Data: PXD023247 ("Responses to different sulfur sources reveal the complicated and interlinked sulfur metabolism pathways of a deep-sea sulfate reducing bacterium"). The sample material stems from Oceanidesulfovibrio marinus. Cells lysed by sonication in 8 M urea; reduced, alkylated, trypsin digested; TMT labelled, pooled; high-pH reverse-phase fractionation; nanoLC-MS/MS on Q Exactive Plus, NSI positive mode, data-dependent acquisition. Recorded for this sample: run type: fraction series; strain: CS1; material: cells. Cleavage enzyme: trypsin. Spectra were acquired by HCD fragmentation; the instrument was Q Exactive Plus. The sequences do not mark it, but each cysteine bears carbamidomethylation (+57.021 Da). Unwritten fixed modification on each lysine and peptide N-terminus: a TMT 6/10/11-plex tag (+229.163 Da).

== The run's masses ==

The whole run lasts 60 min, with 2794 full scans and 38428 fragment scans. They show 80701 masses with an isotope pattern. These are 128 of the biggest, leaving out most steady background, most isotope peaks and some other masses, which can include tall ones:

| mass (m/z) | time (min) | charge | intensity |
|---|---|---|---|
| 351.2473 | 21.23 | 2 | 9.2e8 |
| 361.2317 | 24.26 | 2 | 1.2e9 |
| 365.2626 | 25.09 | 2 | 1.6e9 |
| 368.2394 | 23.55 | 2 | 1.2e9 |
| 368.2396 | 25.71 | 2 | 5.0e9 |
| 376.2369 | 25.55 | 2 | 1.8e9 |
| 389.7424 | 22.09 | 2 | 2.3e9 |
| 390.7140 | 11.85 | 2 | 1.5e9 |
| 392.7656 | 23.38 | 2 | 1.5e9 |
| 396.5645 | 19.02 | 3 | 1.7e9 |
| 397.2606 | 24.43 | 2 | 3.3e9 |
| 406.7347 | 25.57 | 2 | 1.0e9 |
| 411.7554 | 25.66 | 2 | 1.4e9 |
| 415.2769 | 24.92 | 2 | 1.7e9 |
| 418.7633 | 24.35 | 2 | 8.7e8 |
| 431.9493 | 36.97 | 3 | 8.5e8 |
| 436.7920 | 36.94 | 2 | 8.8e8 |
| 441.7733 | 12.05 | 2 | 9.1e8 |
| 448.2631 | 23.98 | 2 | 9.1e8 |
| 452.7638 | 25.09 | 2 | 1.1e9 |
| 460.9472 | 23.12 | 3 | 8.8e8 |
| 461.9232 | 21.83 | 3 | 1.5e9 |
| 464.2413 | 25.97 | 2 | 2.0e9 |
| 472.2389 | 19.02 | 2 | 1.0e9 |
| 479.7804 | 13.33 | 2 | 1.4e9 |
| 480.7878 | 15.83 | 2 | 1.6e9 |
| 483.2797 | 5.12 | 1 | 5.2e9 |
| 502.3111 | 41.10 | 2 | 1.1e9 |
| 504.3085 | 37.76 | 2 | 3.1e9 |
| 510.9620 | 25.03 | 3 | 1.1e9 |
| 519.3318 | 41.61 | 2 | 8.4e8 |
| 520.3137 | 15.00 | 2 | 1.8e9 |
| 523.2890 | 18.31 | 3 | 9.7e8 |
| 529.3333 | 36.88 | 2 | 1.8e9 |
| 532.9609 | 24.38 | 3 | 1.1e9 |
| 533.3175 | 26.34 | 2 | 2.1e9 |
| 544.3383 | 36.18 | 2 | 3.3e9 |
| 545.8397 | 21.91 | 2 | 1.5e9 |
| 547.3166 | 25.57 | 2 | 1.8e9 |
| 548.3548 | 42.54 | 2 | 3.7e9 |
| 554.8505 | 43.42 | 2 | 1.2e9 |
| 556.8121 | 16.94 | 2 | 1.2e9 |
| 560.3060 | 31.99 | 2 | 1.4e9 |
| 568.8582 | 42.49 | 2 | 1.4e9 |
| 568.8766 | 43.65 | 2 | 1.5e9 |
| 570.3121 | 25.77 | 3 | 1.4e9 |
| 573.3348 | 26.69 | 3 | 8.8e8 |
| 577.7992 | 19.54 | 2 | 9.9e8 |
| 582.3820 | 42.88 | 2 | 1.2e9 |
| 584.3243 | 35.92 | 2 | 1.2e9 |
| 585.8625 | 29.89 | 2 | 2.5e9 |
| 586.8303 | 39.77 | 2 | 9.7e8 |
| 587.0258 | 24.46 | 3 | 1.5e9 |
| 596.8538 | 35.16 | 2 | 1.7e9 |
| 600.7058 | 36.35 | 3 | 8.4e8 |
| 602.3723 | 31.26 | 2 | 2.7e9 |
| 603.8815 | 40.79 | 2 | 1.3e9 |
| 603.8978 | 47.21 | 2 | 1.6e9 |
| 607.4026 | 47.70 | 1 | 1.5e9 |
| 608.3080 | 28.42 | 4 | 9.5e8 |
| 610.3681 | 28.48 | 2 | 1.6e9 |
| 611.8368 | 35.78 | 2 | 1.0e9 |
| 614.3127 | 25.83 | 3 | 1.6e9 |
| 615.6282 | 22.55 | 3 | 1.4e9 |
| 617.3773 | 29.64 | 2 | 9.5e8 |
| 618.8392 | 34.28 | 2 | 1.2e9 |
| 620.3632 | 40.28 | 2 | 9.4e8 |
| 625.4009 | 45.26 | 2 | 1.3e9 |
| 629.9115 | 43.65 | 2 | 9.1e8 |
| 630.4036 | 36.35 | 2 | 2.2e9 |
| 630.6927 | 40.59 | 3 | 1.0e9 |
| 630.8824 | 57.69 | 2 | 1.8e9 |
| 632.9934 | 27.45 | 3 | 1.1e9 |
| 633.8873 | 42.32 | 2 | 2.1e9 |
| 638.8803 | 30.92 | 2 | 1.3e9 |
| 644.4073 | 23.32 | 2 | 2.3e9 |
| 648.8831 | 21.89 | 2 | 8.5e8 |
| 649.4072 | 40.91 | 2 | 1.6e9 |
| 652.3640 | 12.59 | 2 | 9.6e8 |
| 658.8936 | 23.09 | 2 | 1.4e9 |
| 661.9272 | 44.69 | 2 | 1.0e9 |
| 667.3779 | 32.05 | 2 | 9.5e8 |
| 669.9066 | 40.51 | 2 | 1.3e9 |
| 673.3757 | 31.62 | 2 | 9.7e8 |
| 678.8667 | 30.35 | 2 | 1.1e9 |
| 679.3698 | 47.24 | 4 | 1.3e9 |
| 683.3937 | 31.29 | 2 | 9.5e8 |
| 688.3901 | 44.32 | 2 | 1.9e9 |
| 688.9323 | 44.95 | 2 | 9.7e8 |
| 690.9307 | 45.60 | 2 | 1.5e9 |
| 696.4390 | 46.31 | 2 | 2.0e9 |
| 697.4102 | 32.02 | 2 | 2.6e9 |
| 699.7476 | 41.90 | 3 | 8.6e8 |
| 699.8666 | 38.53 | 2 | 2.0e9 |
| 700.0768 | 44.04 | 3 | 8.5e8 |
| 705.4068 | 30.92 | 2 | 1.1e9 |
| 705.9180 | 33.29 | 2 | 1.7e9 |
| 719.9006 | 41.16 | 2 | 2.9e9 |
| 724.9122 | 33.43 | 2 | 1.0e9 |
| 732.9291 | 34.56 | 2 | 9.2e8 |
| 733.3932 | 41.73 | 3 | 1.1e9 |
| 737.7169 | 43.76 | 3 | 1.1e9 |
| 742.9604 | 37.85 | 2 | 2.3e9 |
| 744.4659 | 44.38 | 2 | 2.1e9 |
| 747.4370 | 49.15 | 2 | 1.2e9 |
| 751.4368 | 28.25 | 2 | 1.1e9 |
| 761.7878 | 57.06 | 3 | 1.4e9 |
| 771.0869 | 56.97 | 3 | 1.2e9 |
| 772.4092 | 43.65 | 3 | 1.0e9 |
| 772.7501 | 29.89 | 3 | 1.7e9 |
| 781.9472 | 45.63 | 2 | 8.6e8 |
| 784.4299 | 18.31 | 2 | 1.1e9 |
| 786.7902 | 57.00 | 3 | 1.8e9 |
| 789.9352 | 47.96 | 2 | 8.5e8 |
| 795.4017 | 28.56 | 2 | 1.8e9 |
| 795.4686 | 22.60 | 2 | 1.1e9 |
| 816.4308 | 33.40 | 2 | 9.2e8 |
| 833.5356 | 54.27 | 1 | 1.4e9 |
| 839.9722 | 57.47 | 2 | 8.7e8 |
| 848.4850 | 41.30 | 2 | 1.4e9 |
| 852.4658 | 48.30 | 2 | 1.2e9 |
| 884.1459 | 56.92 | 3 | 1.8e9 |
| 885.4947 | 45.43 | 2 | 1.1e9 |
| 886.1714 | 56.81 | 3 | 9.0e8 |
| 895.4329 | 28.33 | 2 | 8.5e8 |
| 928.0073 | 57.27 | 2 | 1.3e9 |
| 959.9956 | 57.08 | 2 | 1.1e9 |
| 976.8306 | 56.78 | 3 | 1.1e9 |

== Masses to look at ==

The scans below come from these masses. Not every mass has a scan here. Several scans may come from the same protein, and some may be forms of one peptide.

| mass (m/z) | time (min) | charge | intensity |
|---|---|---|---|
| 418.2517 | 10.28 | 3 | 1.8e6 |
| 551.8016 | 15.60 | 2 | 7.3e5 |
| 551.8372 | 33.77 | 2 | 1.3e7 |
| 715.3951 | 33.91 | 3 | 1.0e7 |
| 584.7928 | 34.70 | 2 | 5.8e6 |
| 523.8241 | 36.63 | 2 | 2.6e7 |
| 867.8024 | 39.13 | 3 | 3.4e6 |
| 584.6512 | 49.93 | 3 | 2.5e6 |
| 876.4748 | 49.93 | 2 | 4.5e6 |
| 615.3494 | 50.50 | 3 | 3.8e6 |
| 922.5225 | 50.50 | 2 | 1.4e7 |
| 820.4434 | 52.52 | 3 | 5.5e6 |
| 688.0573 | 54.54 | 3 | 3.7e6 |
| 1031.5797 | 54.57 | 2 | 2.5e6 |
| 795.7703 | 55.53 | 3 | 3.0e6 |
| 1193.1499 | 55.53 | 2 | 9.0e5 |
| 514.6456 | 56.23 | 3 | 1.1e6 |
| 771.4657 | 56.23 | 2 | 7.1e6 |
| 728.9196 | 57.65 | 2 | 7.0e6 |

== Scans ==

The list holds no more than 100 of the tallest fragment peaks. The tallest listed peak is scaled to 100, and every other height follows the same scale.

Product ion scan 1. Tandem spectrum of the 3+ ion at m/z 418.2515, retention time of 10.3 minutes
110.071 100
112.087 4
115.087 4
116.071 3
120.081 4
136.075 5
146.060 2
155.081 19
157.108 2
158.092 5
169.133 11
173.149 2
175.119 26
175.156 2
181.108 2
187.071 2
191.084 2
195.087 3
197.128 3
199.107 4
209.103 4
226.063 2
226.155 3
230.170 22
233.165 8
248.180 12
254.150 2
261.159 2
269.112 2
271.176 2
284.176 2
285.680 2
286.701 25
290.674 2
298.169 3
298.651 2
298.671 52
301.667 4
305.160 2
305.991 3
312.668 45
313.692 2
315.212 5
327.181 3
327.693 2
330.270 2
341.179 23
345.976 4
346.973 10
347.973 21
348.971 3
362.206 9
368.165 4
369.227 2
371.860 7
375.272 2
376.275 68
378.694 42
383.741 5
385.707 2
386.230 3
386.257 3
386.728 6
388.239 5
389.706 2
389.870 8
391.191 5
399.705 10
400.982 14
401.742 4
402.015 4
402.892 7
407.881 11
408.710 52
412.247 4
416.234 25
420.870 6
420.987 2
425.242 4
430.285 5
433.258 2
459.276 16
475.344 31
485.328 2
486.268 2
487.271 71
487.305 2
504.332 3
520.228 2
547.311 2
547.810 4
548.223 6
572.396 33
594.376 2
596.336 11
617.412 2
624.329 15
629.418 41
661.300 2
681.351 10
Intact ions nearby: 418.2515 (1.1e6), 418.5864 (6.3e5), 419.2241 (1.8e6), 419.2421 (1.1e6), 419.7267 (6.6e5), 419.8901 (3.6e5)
Proposed peptide: GEAHGPVK [very high]
Source protein: Cytochrome C (DQK91_11630, A0A6P1ZF26)
Peak labels: imm. H = 110.07 | int GP = 155.08 | int PV-CO = 169.13 | int AH-CO = 181.11 | int HG = 195.09 | int PV = 197.13 | int AH = 209.10 | cleaved tag = 230.17 | int GPV = 254.15 | y3(2+) = 286.70 | b4(2+) = 312.67 | y4(2+) = 315.21 | b5(2+) = 341.18 | y1 = 376.28 | y5(2+) = 383.74 | a2 = 388.24 | b6(2+) = 389.71 | precursor-H2O(3+) = 412.25 | b2 = 416.23 | a3 = 459.28 | y2 = 475.34 | b3 = 487.27 | y3 = 572.40 | a4 = 596.34 | b4 = 624.33 | y4 = 629.42 | b5 = 681.35

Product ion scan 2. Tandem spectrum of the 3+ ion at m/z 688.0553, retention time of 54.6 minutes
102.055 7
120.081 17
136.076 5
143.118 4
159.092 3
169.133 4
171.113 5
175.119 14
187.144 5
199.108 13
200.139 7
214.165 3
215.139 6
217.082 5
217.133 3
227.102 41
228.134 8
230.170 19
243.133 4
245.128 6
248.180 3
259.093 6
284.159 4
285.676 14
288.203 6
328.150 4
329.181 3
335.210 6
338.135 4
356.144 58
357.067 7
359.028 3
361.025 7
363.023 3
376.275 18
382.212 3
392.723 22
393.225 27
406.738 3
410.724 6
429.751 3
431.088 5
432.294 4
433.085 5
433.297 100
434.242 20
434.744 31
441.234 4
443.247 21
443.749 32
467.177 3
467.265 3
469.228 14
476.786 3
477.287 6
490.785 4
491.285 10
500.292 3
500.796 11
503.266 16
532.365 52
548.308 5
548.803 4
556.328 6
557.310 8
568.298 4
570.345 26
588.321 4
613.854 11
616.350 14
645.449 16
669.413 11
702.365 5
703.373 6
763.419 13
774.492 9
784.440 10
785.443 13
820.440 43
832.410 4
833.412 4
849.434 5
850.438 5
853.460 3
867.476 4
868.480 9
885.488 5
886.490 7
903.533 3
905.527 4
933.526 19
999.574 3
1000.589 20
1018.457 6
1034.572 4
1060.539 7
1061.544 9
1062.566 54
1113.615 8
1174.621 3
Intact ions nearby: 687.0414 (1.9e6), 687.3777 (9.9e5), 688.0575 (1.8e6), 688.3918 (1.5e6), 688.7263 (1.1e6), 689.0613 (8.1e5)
Proposed peptide: SADLFGLEPEELVGK [very high]
Source protein: histidine kinase (E8L03_07065, A0ABX6NDM7)
Peak labels: imm. E = 102.06 | imm. F = 120.08 | cleaved tag = 230.17 | int EPE-H2O = 338.14 | int EPE = 356.14 | y1 = 376.28 | y2 = 433.30 | int LEPE = 469.23 | y7(2+) = 500.80 | b3 = 503.27 | y3 = 532.37 | int PEELV = 568.30 | b4 = 616.35 | y4 = 645.45 | b5 = 763.42 | y5 = 774.49 | b6 = 820.44 | y6 = 903.53 | a7 = 905.53 | b7 = 933.53 | y7 = 1000.59 | a8 = 1034.57 | b8 = 1062.57

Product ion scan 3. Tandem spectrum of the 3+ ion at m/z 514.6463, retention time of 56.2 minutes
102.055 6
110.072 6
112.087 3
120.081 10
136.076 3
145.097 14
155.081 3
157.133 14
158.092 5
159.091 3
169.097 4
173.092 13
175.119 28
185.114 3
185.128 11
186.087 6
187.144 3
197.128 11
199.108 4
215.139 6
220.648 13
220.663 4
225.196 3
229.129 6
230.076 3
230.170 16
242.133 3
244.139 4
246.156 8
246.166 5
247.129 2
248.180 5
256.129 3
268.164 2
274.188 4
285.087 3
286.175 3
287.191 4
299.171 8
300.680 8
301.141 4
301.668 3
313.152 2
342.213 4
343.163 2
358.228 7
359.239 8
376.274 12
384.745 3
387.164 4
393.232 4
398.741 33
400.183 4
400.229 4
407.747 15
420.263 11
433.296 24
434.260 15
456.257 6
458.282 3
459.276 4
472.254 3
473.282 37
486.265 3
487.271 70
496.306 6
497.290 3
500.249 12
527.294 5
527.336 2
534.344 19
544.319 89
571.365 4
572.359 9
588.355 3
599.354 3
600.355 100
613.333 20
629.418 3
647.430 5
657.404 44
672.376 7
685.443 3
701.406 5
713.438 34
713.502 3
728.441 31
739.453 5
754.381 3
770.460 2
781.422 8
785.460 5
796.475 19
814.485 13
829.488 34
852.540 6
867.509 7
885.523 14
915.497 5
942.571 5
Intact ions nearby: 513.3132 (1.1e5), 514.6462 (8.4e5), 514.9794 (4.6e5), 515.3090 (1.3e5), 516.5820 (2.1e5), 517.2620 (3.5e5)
Proposed peptide: QELITALANLAR [very high]
Source protein: histidine kinase (E8L03_07065, A0ABX6NDM7)
Peak labels: imm. E = 102.06 | imm. R-NH3 = 112.09 | int TA-CO = 145.10 | int TA-H2O = 155.08 | int AL-CO = 157.13 | y1-NH3 = 158.09 | int TA = 173.09 | y1 = 175.12 | int AL = 185.13 | int AN = 186.09 | int IT-CO = 187.14 | int IT-H2O = 197.13 | int IT = 215.14 | y2-NH3 = 229.13 | cleaved tag = 230.17 | y2 = 246.16 | int ITA-H2O = 268.16 | int ITA = 286.18 | int LAN = 299.17 | y3-NH3 = 342.21 | b1 = 358.23 | y3 = 359.24 | y4-NH3 = 456.26 | a2 = 459.28 | y4 = 473.28 | b2 = 487.27 | y5-NH3 = 527.29 | y5 = 544.32 | a3 = 572.36 | b3 = 600.36 | y6 = 657.40 | a4 = 685.44 | b4 = 713.44 | y7 = 728.44 | b5-H2O = 796.48 | b5 = 814.49 | y8 = 829.49 | b6-H2O = 867.51 | b6 = 885.52 | y9 = 942.57

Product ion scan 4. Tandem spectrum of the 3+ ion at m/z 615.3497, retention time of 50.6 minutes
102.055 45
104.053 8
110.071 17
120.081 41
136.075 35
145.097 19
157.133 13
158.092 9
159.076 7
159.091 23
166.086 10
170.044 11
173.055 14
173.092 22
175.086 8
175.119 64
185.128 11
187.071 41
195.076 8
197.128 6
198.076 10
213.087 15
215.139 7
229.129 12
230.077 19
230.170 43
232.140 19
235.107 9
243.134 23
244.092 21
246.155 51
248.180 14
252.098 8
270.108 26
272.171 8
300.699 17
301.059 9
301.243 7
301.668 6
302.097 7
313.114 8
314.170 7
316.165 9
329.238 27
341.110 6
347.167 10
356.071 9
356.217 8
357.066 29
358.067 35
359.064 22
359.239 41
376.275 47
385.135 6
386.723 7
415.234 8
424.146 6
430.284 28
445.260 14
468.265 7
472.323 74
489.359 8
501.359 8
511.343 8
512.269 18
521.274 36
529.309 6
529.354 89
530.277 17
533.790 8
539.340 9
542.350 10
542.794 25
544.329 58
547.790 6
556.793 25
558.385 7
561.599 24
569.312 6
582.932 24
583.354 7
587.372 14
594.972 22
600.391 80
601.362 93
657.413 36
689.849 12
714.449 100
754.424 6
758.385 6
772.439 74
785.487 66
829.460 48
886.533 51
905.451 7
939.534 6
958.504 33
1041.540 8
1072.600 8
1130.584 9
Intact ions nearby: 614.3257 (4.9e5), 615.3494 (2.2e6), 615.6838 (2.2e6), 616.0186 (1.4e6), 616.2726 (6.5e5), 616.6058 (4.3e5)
Proposed peptide: VTVAGDGETALELLAR [very high]
Source protein: histidine kinase (E8L03_07065, A0ABX6NDM7)
Peak labels: imm. E = 102.06 | int TA-CO = 145.10 | int AL-CO = 157.13 | y1-NH3 = 158.09 | int GE-CO = 159.08 | int GD = 173.06 | int TA = 173.09 | y1 = 175.12 | int AL = 185.13 | int GE = 187.07 | int LE-CO = 215.14 | y2-NH3 = 229.13 | int GDG = 230.08 | cleaved tag = 230.17 | int LE = 243.13 | int AGD = 244.09 | y2 = 246.16 | a1 = 301.24 | int DGE = 302.10 | int ALE = 314.17 | b1 = 329.24 | int LEL = 356.22 | y3 = 359.24 | b2 = 430.28 | y4 = 472.32 | a3 = 501.36 | b3-H2O = 511.34 | b3 = 529.35 | y5-H2O = 583.35 | b4 = 600.39 | y5 = 601.36 | b5 = 657.41 | y6 = 714.45 | b6-H2O = 754.42 | b6 = 772.44 | y7 = 785.49 | b7 = 829.46 | y8 = 886.53 | b8 = 958.50 | b9-H2O = 1041.54 | y10 = 1072.60 | b10 = 1130.58

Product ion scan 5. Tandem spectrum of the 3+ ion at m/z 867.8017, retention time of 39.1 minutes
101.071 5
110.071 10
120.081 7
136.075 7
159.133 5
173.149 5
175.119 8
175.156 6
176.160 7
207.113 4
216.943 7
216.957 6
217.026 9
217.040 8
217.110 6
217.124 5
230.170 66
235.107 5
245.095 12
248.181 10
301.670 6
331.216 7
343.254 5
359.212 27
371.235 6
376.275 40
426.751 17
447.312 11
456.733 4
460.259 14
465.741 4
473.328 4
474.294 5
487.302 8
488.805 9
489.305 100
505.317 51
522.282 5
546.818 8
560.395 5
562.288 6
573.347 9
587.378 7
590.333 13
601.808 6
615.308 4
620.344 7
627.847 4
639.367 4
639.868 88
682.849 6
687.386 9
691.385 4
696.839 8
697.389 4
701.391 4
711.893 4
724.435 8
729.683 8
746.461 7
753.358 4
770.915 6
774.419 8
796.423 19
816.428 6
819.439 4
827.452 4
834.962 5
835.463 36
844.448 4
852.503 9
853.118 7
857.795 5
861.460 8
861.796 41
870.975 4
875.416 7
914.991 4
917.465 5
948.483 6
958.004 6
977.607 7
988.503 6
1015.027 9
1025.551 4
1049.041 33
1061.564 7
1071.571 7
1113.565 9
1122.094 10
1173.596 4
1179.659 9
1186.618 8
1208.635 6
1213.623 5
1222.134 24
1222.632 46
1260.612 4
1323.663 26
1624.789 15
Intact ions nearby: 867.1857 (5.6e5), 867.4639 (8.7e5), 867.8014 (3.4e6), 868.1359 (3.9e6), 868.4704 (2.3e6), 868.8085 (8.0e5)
Proposed peptide: ETLNSSSLFDVSDKDEK [very high]
Source protein: Uncharacterized protein (DQK91_09930, A0A6P1ZKA5)
Peak labels: imm. F = 120.08 | cleaved tag = 230.17 | y3-H2O(2+) = 301.67 | a1 = 331.22 | b1 = 359.21 | y1 = 376.28 | b2 = 460.26 | y4(2+) = 489.31 | y2 = 505.32 | y5(2+) = 546.82 | b3 = 573.35 | y6(2+) = 590.33 | y3 = 620.34 | y7(2+) = 639.87 | b4 = 687.39 | y9(2+) = 770.92 | b5 = 774.42 | y10(2+) = 827.45 | precursor-H2O(3+) = 861.80 | y11(2+) = 870.98 | b7 = 948.48 | y13(2+) = 958.00 | y4 = 977.61 | y14(2+) = 1015.03 | b15(2+) = 1049.04 | b8 = 1061.56 | y15(2+) = 1071.57 | b16(2+) = 1113.57 | y16(2+) = 1122.09 | y6 = 1179.66 | b9 = 1208.64 | b10 = 1323.66 | b13 = 1624.79

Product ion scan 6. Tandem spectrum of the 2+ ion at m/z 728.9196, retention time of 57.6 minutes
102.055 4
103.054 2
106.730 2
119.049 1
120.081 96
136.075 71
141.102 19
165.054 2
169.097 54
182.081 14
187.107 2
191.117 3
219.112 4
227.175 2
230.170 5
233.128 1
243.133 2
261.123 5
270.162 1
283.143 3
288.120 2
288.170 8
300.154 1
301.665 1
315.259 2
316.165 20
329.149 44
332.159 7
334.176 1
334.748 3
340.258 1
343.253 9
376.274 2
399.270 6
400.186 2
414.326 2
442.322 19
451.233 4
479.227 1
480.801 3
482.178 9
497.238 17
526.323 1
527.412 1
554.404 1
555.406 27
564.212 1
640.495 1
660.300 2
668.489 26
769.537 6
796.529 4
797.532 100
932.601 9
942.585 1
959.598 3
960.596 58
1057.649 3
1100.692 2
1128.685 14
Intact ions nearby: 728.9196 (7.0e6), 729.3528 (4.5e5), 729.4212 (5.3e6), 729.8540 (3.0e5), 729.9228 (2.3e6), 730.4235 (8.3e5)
Proposed peptide: LVLLEYPAFY [very high]
Source protein: Exodeoxyribonuclease III (xth, A0A6P1ZCX0)
Peak labels: imm. E = 102.06 | imm. F = 120.08 | imm. Y = 136.08 | int PA-CO = 141.10 | int PA = 169.10 | y1 = 182.08 | int AF-CO = 191.12 | int AF = 219.11 | int LL = 227.18 | cleaved tag = 230.17 | int YP-CO = 233.13 | int LE = 243.13 | int YP = 261.12 | a1 = 315.26 | int PAF = 316.17 | y2 = 329.15 | int YPA = 332.16 | b1 = 343.25 | y3 = 400.19 | a2 = 414.33 | b2 = 442.32 | y4-H2O = 479.23 | y4 = 497.24 | a3 = 527.41 | b3 = 555.41 | a4 = 640.50 | y5 = 660.30 | b4 = 668.49 | a5 = 769.54 | b5 = 797.53 | a6 = 932.60 | b6-H2O = 942.59 | b6 = 960.60 | b7 = 1057.65 | a8 = 1100.69 | b8 = 1128.69

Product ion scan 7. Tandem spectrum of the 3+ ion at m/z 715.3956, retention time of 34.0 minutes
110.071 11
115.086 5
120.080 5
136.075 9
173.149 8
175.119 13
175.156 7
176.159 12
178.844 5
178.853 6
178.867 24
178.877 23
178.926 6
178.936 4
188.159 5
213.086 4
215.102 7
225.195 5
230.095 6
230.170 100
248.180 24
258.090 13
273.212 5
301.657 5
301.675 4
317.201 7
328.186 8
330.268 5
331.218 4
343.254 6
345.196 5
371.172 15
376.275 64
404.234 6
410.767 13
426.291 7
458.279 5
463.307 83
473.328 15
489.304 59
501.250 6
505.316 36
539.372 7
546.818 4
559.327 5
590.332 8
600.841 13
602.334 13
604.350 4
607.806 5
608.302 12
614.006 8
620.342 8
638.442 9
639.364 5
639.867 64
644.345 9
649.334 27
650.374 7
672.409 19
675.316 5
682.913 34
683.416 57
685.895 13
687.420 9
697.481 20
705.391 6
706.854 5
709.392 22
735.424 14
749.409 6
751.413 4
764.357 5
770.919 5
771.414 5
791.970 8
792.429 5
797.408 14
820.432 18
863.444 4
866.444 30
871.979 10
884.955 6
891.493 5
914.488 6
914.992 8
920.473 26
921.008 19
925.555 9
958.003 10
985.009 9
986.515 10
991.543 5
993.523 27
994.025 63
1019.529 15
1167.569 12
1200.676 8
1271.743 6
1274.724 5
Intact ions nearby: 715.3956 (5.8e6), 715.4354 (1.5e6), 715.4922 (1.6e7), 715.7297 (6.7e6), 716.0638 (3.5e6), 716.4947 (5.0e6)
Relative to scan 5, this peptide measures about 457.22 Da lighter. Shared peaks include that scan's y1, y2, y3, y4(2+), y5(2+), y6(2+), y7(2+) and y9(2+). Moved by the same mass: that scan's b5 to 317.20 (b1 here), b8 to 604.35 (b4 here), b9 to 751.41 (b5 here), b10 to 866.44 (b6 here), b13 to 1167.57 (b9 here).
Proposed peptide: SSSLFDVSDKDEK [very high]
Source protein: Uncharacterized protein (DQK91_09930, A0A6P1ZKA5)
Peak labels: imm. F = 120.08 | cleaved tag = 230.17 | b1 = 317.20 | y1 = 376.28 | b2 = 404.23 | y4(2+) = 489.30 | y2 = 505.32 | y5(2+) = 546.82 | y6(2+) = 590.33 | y3-H2O = 602.33 | b4 = 604.35 | y3 = 620.34 | y7(2+) = 639.87 | precursor-H2O(3+) = 709.39 | b5 = 751.41 | y9(2+) = 770.92 | y9(2+) M+1 = 771.41 | b11(2+) = 820.43 | b6 = 866.44 | b12(2+) = 884.96 | y12(2+) = 914.49 | y12(2+) M+1 = 914.99 | b9 = 1167.57

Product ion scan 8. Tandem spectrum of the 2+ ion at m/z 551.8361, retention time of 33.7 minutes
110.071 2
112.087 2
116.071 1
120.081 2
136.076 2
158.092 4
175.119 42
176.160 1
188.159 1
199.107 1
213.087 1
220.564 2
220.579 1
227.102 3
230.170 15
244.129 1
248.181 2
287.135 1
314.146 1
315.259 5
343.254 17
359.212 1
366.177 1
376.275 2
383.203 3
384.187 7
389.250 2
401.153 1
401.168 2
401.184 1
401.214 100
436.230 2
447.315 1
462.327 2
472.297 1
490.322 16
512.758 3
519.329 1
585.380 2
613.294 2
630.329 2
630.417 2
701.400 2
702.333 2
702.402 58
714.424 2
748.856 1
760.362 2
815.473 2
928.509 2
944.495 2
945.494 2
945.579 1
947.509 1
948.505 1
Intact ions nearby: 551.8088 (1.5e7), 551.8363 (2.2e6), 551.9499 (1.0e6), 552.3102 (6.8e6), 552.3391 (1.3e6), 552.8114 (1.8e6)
Proposed peptide: ELIETLR [very high]
Source protein: histidine kinase (E8L03_07065, A0ABX6NDM7)
Peak labels: imm. R-NH3 = 112.09 | y1-NH3 = 158.09 | y1 = 175.12 | cleaved tag = 230.17 | b1 = 359.21 | y3 = 389.25 | b2 = 472.30 | b3 = 585.38 | b4 = 714.42 | b5 = 815.47

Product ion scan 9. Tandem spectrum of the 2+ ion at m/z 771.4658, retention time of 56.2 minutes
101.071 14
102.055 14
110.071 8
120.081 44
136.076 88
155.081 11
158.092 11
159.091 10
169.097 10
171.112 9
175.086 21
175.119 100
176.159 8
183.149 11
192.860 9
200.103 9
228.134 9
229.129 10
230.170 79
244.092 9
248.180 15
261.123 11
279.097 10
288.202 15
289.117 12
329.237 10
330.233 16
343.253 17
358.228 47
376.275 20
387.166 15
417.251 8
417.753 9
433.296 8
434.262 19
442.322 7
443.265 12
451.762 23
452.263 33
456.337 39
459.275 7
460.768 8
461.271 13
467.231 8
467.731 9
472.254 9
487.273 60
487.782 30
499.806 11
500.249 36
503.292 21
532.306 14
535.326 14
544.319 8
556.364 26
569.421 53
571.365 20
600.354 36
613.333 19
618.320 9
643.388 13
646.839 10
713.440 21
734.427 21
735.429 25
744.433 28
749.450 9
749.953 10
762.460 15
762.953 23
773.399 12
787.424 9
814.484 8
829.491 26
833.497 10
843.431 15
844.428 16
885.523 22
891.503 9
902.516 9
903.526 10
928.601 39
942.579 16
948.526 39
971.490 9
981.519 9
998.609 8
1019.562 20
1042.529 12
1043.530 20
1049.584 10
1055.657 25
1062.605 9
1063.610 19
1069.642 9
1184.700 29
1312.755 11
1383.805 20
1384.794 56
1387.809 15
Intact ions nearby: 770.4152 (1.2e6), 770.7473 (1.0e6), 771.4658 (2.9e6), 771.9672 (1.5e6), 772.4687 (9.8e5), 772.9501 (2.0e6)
The same neutral mass as scan 3, at another charge and at about the same time. Shared peaks include scan 3's b3, b4, b5, b6, y1, y5, y8 and y9.
Proposed peptide: QELITALANLAR [very high]
Source protein: histidine kinase (E8L03_07065, A0ABX6NDM7)
Peak labels: imm. Q = 101.07 | imm. E = 102.06 | y1-NH3 = 158.09 | y1 = 175.12 | y2-NH3 = 229.13 | cleaved tag = 230.17 | a1 = 330.23 | b1 = 358.23 | a2 = 459.28 | b2 = 487.27 | y5 = 544.32 | b3 = 600.35 | b4 = 713.44 | precursor-H2O(2+) = 762.46 | precursor-NH3(2+) = 762.95 | b5 = 814.48 | y8 = 829.49 | b6 = 885.52 | y9 = 942.58 | b7 = 998.61 | y10 = 1055.66 | b8 = 1069.64 | y11 = 1184.70

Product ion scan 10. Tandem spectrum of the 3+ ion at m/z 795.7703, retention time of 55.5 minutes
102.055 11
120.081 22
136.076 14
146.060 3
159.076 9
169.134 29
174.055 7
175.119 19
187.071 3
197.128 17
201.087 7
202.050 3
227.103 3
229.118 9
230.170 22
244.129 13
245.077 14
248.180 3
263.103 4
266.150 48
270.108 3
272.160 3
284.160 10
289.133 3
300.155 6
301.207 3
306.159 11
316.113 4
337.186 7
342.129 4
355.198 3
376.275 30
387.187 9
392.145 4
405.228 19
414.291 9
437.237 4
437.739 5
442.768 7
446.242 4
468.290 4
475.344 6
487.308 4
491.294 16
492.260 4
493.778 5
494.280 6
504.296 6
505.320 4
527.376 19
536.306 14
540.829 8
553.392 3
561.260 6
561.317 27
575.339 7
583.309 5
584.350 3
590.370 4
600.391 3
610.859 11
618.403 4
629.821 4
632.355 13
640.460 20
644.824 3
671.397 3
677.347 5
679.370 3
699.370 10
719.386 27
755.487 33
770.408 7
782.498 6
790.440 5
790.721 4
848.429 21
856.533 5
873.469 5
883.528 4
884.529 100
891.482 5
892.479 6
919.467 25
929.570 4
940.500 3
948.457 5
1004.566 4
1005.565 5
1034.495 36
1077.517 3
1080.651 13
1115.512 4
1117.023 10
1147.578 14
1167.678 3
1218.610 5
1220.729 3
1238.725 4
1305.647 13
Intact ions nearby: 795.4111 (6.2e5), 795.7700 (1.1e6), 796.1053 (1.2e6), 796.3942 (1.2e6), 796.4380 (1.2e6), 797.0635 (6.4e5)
Proposed peptide: ALLLDEPVSALDAESAGVVMR [very high]
Source protein: ATP-binding cassette domain-containing protein (E8L03_15060, A0ABX6NHQ5)
Peak labels: imm. E = 102.06 | int SA = 159.08 | int PV-CO = 169.13 | y1 = 175.12 | int DA = 187.07 | int PV = 197.13 | int AE = 201.09 | int EP = 227.10 | int LD = 229.12 | cleaved tag = 230.17 | int DE = 245.08 | int PVS-H2O = 266.15 | int SAL = 272.16 | int PVS = 284.16 | y2-NH3 = 289.13 | int ALD = 300.16 | b1 = 301.21 | y2 = 306.16 | int DAE = 316.11 | int DEP = 342.13 | int PVSA = 355.20 | int SALD = 387.19 | y3 = 405.23 | b2 = 414.29 | y4 = 504.30 | b3 = 527.38 | y5 = 561.32 | int PVSALD = 583.31 | y6 = 632.36 | b4 = 640.46 | y7 = 719.39 | b5 = 755.49 | y8 = 848.43 | a6 = 856.53 | b6 = 884.53 | y9 = 919.47 | y10 = 1034.50 | b8 = 1080.65 | y11 = 1147.58 | b9 = 1167.68 | y12 = 1218.61 | b10 = 1238.73 | y13 = 1305.65

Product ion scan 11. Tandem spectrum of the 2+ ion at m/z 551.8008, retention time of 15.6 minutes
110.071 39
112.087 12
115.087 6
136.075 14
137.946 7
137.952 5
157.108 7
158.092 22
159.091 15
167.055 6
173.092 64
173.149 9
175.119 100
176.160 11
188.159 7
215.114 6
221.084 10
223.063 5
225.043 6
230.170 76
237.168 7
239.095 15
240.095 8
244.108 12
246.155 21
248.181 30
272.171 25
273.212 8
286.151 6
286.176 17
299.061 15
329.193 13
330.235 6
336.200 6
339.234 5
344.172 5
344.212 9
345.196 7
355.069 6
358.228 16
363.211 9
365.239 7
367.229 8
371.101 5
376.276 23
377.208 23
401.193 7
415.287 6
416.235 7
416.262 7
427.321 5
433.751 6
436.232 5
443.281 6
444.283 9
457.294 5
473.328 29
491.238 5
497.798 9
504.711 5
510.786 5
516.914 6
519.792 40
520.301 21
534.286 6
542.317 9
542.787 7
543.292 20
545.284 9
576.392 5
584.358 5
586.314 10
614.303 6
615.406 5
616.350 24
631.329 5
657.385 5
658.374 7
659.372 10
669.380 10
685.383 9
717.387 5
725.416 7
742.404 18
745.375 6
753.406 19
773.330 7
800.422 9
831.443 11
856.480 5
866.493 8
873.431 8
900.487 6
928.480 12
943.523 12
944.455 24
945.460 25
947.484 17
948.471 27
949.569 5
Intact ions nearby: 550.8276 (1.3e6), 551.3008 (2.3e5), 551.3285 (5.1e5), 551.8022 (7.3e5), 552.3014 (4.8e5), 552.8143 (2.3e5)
Proposed peptide: QNNVGWR [high]
Source protein: Exodeoxyribonuclease III (xth, A0A6P1ZCX0)
Peak labels: imm. R-NH3 = 112.09 | y1-H2O = 157.11 | y1-NH3 = 158.09 | imm. W = 159.09 | y1 = 175.12 | cleaved tag = 230.17 | a1 = 330.24 | y2-NH3 = 344.17 | b1 = 358.23 | y3-NH3 = 401.19 | precursor-NH3(2+) = 543.29 | b3 = 586.31 | y5-NH3 = 614.30 | y5 = 631.33 | a4 = 657.39 | b4 = 685.38 | b5 = 742.40 | y6 = 745.38 | a6 = 900.49 | b6 = 928.48

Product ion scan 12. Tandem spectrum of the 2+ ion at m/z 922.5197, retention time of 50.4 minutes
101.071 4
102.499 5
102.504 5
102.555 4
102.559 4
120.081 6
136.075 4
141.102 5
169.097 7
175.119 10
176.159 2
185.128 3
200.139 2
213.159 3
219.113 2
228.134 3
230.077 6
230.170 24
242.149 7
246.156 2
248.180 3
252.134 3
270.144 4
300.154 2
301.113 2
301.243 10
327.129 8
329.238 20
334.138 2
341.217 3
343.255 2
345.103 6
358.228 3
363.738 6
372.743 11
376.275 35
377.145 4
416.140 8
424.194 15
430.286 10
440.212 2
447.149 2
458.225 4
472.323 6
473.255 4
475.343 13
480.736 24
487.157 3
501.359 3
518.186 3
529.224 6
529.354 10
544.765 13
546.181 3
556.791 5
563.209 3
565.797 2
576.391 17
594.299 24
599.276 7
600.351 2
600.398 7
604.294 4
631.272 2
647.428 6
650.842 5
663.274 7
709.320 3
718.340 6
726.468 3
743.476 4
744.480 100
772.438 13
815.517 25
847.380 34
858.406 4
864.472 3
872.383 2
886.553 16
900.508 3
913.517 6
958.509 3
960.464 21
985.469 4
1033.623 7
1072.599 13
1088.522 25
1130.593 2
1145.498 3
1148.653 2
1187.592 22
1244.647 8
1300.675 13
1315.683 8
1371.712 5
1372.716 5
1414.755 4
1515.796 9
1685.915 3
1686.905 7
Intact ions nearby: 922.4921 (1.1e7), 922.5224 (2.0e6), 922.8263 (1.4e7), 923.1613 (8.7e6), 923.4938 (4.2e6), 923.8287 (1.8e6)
The same neutral mass as scan 4, in a different charge state and at about the same time. Recurring here: that scan's b4, b6, b8, b10, y1, y2, y4 and y10.
Proposed peptide: VTVAGDGETALELLAR [very high]
Source protein: histidine kinase (E8L03_07065, A0ABX6NDM7)
Peak labels: y1 = 175.12 | cleaved tag = 230.17 | y2 = 246.16 | a1 = 301.24 | b1 = 329.24 | b2 = 430.29 | y4 = 472.32 | a3 = 501.36 | b3 = 529.35 | b4 = 600.40 | b6 = 772.44 | precursor-H2O(2+) = 913.52 | b8 = 958.51 | y10 = 1072.60 | b10 = 1130.59 | y12 = 1244.65 | y13 = 1315.68 | b12 = 1372.72 | y14 = 1414.76 | y15 = 1515.80

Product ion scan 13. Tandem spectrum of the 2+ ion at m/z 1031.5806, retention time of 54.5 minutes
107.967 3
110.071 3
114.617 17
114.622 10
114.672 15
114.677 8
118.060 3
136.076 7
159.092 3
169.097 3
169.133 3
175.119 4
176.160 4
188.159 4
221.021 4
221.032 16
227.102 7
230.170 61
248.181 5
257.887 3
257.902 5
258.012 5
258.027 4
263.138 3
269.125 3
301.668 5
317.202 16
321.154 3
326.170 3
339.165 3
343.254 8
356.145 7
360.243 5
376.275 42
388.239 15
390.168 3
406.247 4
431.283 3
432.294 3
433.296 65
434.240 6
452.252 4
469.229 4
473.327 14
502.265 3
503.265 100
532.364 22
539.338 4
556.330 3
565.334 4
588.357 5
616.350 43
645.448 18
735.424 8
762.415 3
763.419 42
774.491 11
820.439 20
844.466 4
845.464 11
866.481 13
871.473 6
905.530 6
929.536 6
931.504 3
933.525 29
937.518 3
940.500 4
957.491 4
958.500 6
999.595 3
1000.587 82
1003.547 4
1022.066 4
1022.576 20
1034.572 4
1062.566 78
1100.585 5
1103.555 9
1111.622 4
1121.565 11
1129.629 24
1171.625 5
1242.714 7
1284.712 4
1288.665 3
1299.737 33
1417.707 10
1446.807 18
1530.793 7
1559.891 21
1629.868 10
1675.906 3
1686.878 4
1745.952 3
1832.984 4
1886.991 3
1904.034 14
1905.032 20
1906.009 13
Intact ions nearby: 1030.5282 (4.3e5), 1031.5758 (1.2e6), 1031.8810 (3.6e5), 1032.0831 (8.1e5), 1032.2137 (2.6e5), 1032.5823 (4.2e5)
Same neutral mass as scan 2, in a different charge state and at about the same time. Recurring here: scan 2's b7, b8, y1, y2, y3, y4, y5 and y7.
Proposed peptide: SADLFGLEPEELVGK [very high]
Source protein: histidine kinase (E8L03_07065, A0ABX6NDM7)
Peak labels: int EP = 227.10 | cleaved tag = 230.17 | b1 = 317.20 | int EPE = 356.15 | a2 = 360.24 | y1 = 376.28 | b2 = 388.24 | y2 = 433.30 | int LEPE = 469.23 | b3 = 503.27 | y3 = 532.36 | a4 = 588.36 | b4 = 616.35 | y4 = 645.45 | a5 = 735.42 | b5 = 763.42 | y5 = 774.49 | b6 = 820.44 | a7 = 905.53 | b7 = 933.53 | y7 = 1000.59 | precursor-H2O(2+) = 1022.58 | a8 = 1034.57 | b8 = 1062.57 | y8-H2O = 1111.62 | y8 = 1129.63 | y9 = 1242.71 | b10 = 1288.67 | y10 = 1299.74 | b11 = 1417.71 | y11 = 1446.81 | b12 = 1530.79 | y12 = 1559.89 | b13 = 1629.87 | b14 = 1686.88 | y14 = 1745.95

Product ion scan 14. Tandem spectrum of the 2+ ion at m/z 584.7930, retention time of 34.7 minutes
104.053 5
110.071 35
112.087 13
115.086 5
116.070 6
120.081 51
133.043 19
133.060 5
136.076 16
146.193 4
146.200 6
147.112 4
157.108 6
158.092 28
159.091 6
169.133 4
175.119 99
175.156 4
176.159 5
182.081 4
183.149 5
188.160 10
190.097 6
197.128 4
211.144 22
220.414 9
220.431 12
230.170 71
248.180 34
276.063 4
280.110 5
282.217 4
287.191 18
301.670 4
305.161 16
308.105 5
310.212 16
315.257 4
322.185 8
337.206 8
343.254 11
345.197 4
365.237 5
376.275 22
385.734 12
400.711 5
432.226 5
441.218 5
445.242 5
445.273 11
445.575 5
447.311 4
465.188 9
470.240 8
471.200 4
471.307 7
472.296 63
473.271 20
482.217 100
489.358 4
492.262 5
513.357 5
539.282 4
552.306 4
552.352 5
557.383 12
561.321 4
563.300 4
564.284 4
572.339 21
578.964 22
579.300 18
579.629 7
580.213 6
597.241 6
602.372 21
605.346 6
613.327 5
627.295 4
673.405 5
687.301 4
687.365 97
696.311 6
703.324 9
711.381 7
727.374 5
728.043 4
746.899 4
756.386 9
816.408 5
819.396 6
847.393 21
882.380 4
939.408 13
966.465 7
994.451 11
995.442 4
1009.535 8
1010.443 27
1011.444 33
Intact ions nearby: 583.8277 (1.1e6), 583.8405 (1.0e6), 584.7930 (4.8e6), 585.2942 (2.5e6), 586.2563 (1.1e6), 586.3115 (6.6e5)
Proposed peptide: GWVDCFR [very high]
Source protein: Exodeoxyribonuclease III (xth, A0A6P1ZCX0)
Peak labels: imm. R-NH3 = 112.09 | imm. F = 120.08 | imm. C(cam) = 133.04 | y1-H2O = 157.11 | y1-NH3 = 158.09 | imm. W = 159.09 | y1 = 175.12 | cleaved tag = 230.17 | b1 = 287.19 | y2-NH3 = 305.16 | y2 = 322.19 | a2 = 445.27 | y3-NH3 = 465.19 | b2 = 473.27 | y3 = 482.22 | b3 = 572.34 | y4-NH3 = 580.21 | y4 = 597.24 | b4 = 687.37 | y5 = 696.31 | a5 = 819.40 | b5 = 847.39 | y6 = 882.38 | a6 = 966.47 | b6 = 994.45

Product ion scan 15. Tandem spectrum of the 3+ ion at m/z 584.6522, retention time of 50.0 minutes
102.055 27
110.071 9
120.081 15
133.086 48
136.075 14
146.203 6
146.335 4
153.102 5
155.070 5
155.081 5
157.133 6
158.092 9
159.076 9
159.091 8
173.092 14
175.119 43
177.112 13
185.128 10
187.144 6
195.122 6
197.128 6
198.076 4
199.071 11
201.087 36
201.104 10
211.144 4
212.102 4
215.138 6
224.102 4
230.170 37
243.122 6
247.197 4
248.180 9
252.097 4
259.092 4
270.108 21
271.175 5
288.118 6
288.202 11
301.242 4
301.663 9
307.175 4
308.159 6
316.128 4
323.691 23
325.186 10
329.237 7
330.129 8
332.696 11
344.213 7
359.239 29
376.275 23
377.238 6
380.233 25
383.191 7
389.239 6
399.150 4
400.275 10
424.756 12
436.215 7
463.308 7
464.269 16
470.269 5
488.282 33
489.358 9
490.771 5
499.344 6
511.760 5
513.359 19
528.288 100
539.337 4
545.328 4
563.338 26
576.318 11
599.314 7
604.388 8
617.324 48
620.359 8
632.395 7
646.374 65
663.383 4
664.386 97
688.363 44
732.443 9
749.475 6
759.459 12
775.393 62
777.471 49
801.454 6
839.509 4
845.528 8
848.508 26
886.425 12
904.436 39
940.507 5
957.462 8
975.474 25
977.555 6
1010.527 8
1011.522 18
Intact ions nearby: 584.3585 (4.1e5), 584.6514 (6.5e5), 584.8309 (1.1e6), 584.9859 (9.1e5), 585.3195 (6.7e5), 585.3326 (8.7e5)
Proposed peptide: FSVTLAESAEEALR [very high]
Source protein: histidine kinase (E8L03_07065, A0ABX6NDM7)
Peak labels: imm. E = 102.06 | imm. F = 120.08 | int LA-CO = 157.13 | y1-NH3 = 158.09 | int SA = 159.08 | int AE-CO = 173.09 | y1 = 175.12 | int LA = 185.13 | int TL-CO = 187.14 | int TL-H2O = 197.13 | int AE = 201.09 | int TL = 215.14 | cleaved tag = 230.17 | int EE = 259.09 | int AES-H2O = 270.11 | y2-NH3 = 271.18 | int AES = 288.12 | y2 = 288.20 | int AEE = 330.13 | y3 = 359.24 | b1 = 377.24 | b2 = 464.27 | y4-H2O = 470.27 | y4 = 488.28 | b3-H2O = 545.33 | b3 = 563.34 | y5-H2O = 599.31 | y5 = 617.32 | b4-H2O = 646.37 | b4 = 664.39 | y6 = 688.36 | a5 = 749.48 | b5-H2O = 759.46 | y7 = 775.39 | b5 = 777.47 | b6 = 848.51 | y8-H2O = 886.43 | y8 = 904.44 | y9-H2O = 957.46 | y9 = 975.47 | b7 = 977.56

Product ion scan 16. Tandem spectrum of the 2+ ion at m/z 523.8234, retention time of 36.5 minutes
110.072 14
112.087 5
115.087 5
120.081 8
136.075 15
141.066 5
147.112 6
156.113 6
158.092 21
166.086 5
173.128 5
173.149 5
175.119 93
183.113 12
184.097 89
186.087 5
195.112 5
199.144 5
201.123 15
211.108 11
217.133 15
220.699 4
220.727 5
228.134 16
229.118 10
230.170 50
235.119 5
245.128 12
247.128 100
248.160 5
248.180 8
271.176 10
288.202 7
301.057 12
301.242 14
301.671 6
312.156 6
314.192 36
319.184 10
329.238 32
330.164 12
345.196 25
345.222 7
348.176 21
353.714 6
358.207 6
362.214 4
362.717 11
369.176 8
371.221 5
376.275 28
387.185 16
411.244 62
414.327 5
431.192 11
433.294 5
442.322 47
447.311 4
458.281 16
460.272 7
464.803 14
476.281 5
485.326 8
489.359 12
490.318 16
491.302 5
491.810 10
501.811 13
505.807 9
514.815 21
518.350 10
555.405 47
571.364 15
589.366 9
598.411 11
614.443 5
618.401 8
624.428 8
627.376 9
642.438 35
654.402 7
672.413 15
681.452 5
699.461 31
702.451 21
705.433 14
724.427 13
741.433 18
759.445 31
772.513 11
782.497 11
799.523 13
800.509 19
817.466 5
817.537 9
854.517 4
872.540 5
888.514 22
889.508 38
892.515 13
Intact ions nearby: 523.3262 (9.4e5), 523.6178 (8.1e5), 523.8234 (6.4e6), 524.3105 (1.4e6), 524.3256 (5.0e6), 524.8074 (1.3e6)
Proposed peptide: DILTSLR [very high]
Source protein: histidine kinase (E8L03_07065, A0ABX6NDM7)
Peak labels: imm. R-NH3 = 112.09 | y1-NH3 = 158.09 | y1 = 175.12 | cleaved tag = 230.17 | y2-NH3 = 271.18 | y2 = 288.20 | b1 = 345.20 | y3-NH3 = 358.21 | b2 = 458.28 | y4 = 476.28 | precursor-H2O(2+) = 514.82 | b3 = 571.36 | y5 = 589.37 | b4-H2O = 654.40 | b4 = 672.41 | y6 = 702.45 | b5-H2O = 741.43 | b5 = 759.45 | b6-H2O = 854.52

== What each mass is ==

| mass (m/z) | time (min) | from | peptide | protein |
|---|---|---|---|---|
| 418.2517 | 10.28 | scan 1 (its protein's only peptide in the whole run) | GEAHGPVK | Cytochrome C (A0A6P1ZF26) (rests on one peptide) |
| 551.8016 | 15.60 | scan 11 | QNNVGWR | xth |
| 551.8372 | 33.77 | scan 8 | ELIETLR | histidine kinase (A0ABX6NDM7) |
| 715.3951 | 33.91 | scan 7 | SSSLFDVSDKDEK | Uncharacterized protein (A0A6P1ZKA5) |
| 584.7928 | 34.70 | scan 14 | GWVDCFR | xth |
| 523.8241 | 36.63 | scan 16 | DILTSLR | histidine kinase (A0ABX6NDM7) |
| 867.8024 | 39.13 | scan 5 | ETLNSSSLFDVSDKDEK | Uncharacterized protein (A0A6P1ZKA5) |
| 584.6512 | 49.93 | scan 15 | FSVTLAESAEEALR | histidine kinase (A0ABX6NDM7) |
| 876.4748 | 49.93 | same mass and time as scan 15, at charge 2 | FSVTLAESAEEALR | histidine kinase (A0ABX6NDM7) |
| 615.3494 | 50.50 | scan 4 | VTVAGDGETALELLAR | histidine kinase (A0ABX6NDM7) |
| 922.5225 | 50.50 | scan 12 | VTVAGDGETALELLAR | histidine kinase (A0ABX6NDM7) |
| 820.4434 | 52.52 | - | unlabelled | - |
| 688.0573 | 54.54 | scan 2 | SADLFGLEPEELVGK | histidine kinase (A0ABX6NDM7) |
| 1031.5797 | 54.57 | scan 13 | SADLFGLEPEELVGK | histidine kinase (A0ABX6NDM7) |
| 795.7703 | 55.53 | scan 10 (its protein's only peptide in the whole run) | ALLLDEPVSALDAESAGVVMR | ATP-binding cassette domain-containing protein (A0ABX6NHQ5) (rests on one peptide) |
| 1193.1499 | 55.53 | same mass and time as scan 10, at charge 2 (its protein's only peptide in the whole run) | ALLLDEPVSALDAESAGVVMR | ATP-binding cassette domain-containing protein (A0ABX6NHQ5) (rests on one peptide) |
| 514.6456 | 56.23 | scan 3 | QELITALANLAR | histidine kinase (A0ABX6NDM7) |
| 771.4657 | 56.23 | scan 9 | QELITALANLAR | histidine kinase (A0ABX6NDM7) |
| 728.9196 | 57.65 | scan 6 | LVLLEYPAFY | xth |

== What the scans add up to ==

- Scans 2, 3, 4, 8, 9, 12, 13, 15 and 16: 6 peptides of histidine kinase (E8L03_07065, A0ABX6NDM7). These scans cover residues 395-409, 759-779, 914-929, 996-1002 and 1160-1171 of its 1232 residues.
- Scans 5 and 7: 2 peptides of Uncharacterized protein (DQK91_09930, A0A6P1ZKA5). These scans cover residues 78-94 of its 168 residues.
- Scans 6, 11 and 14: 3 peptides of Exodeoxyribonuclease III (xth, A0A6P1ZCX0). These scans cover residues 98-107, 188-194 and 214-220 of its 259 residues.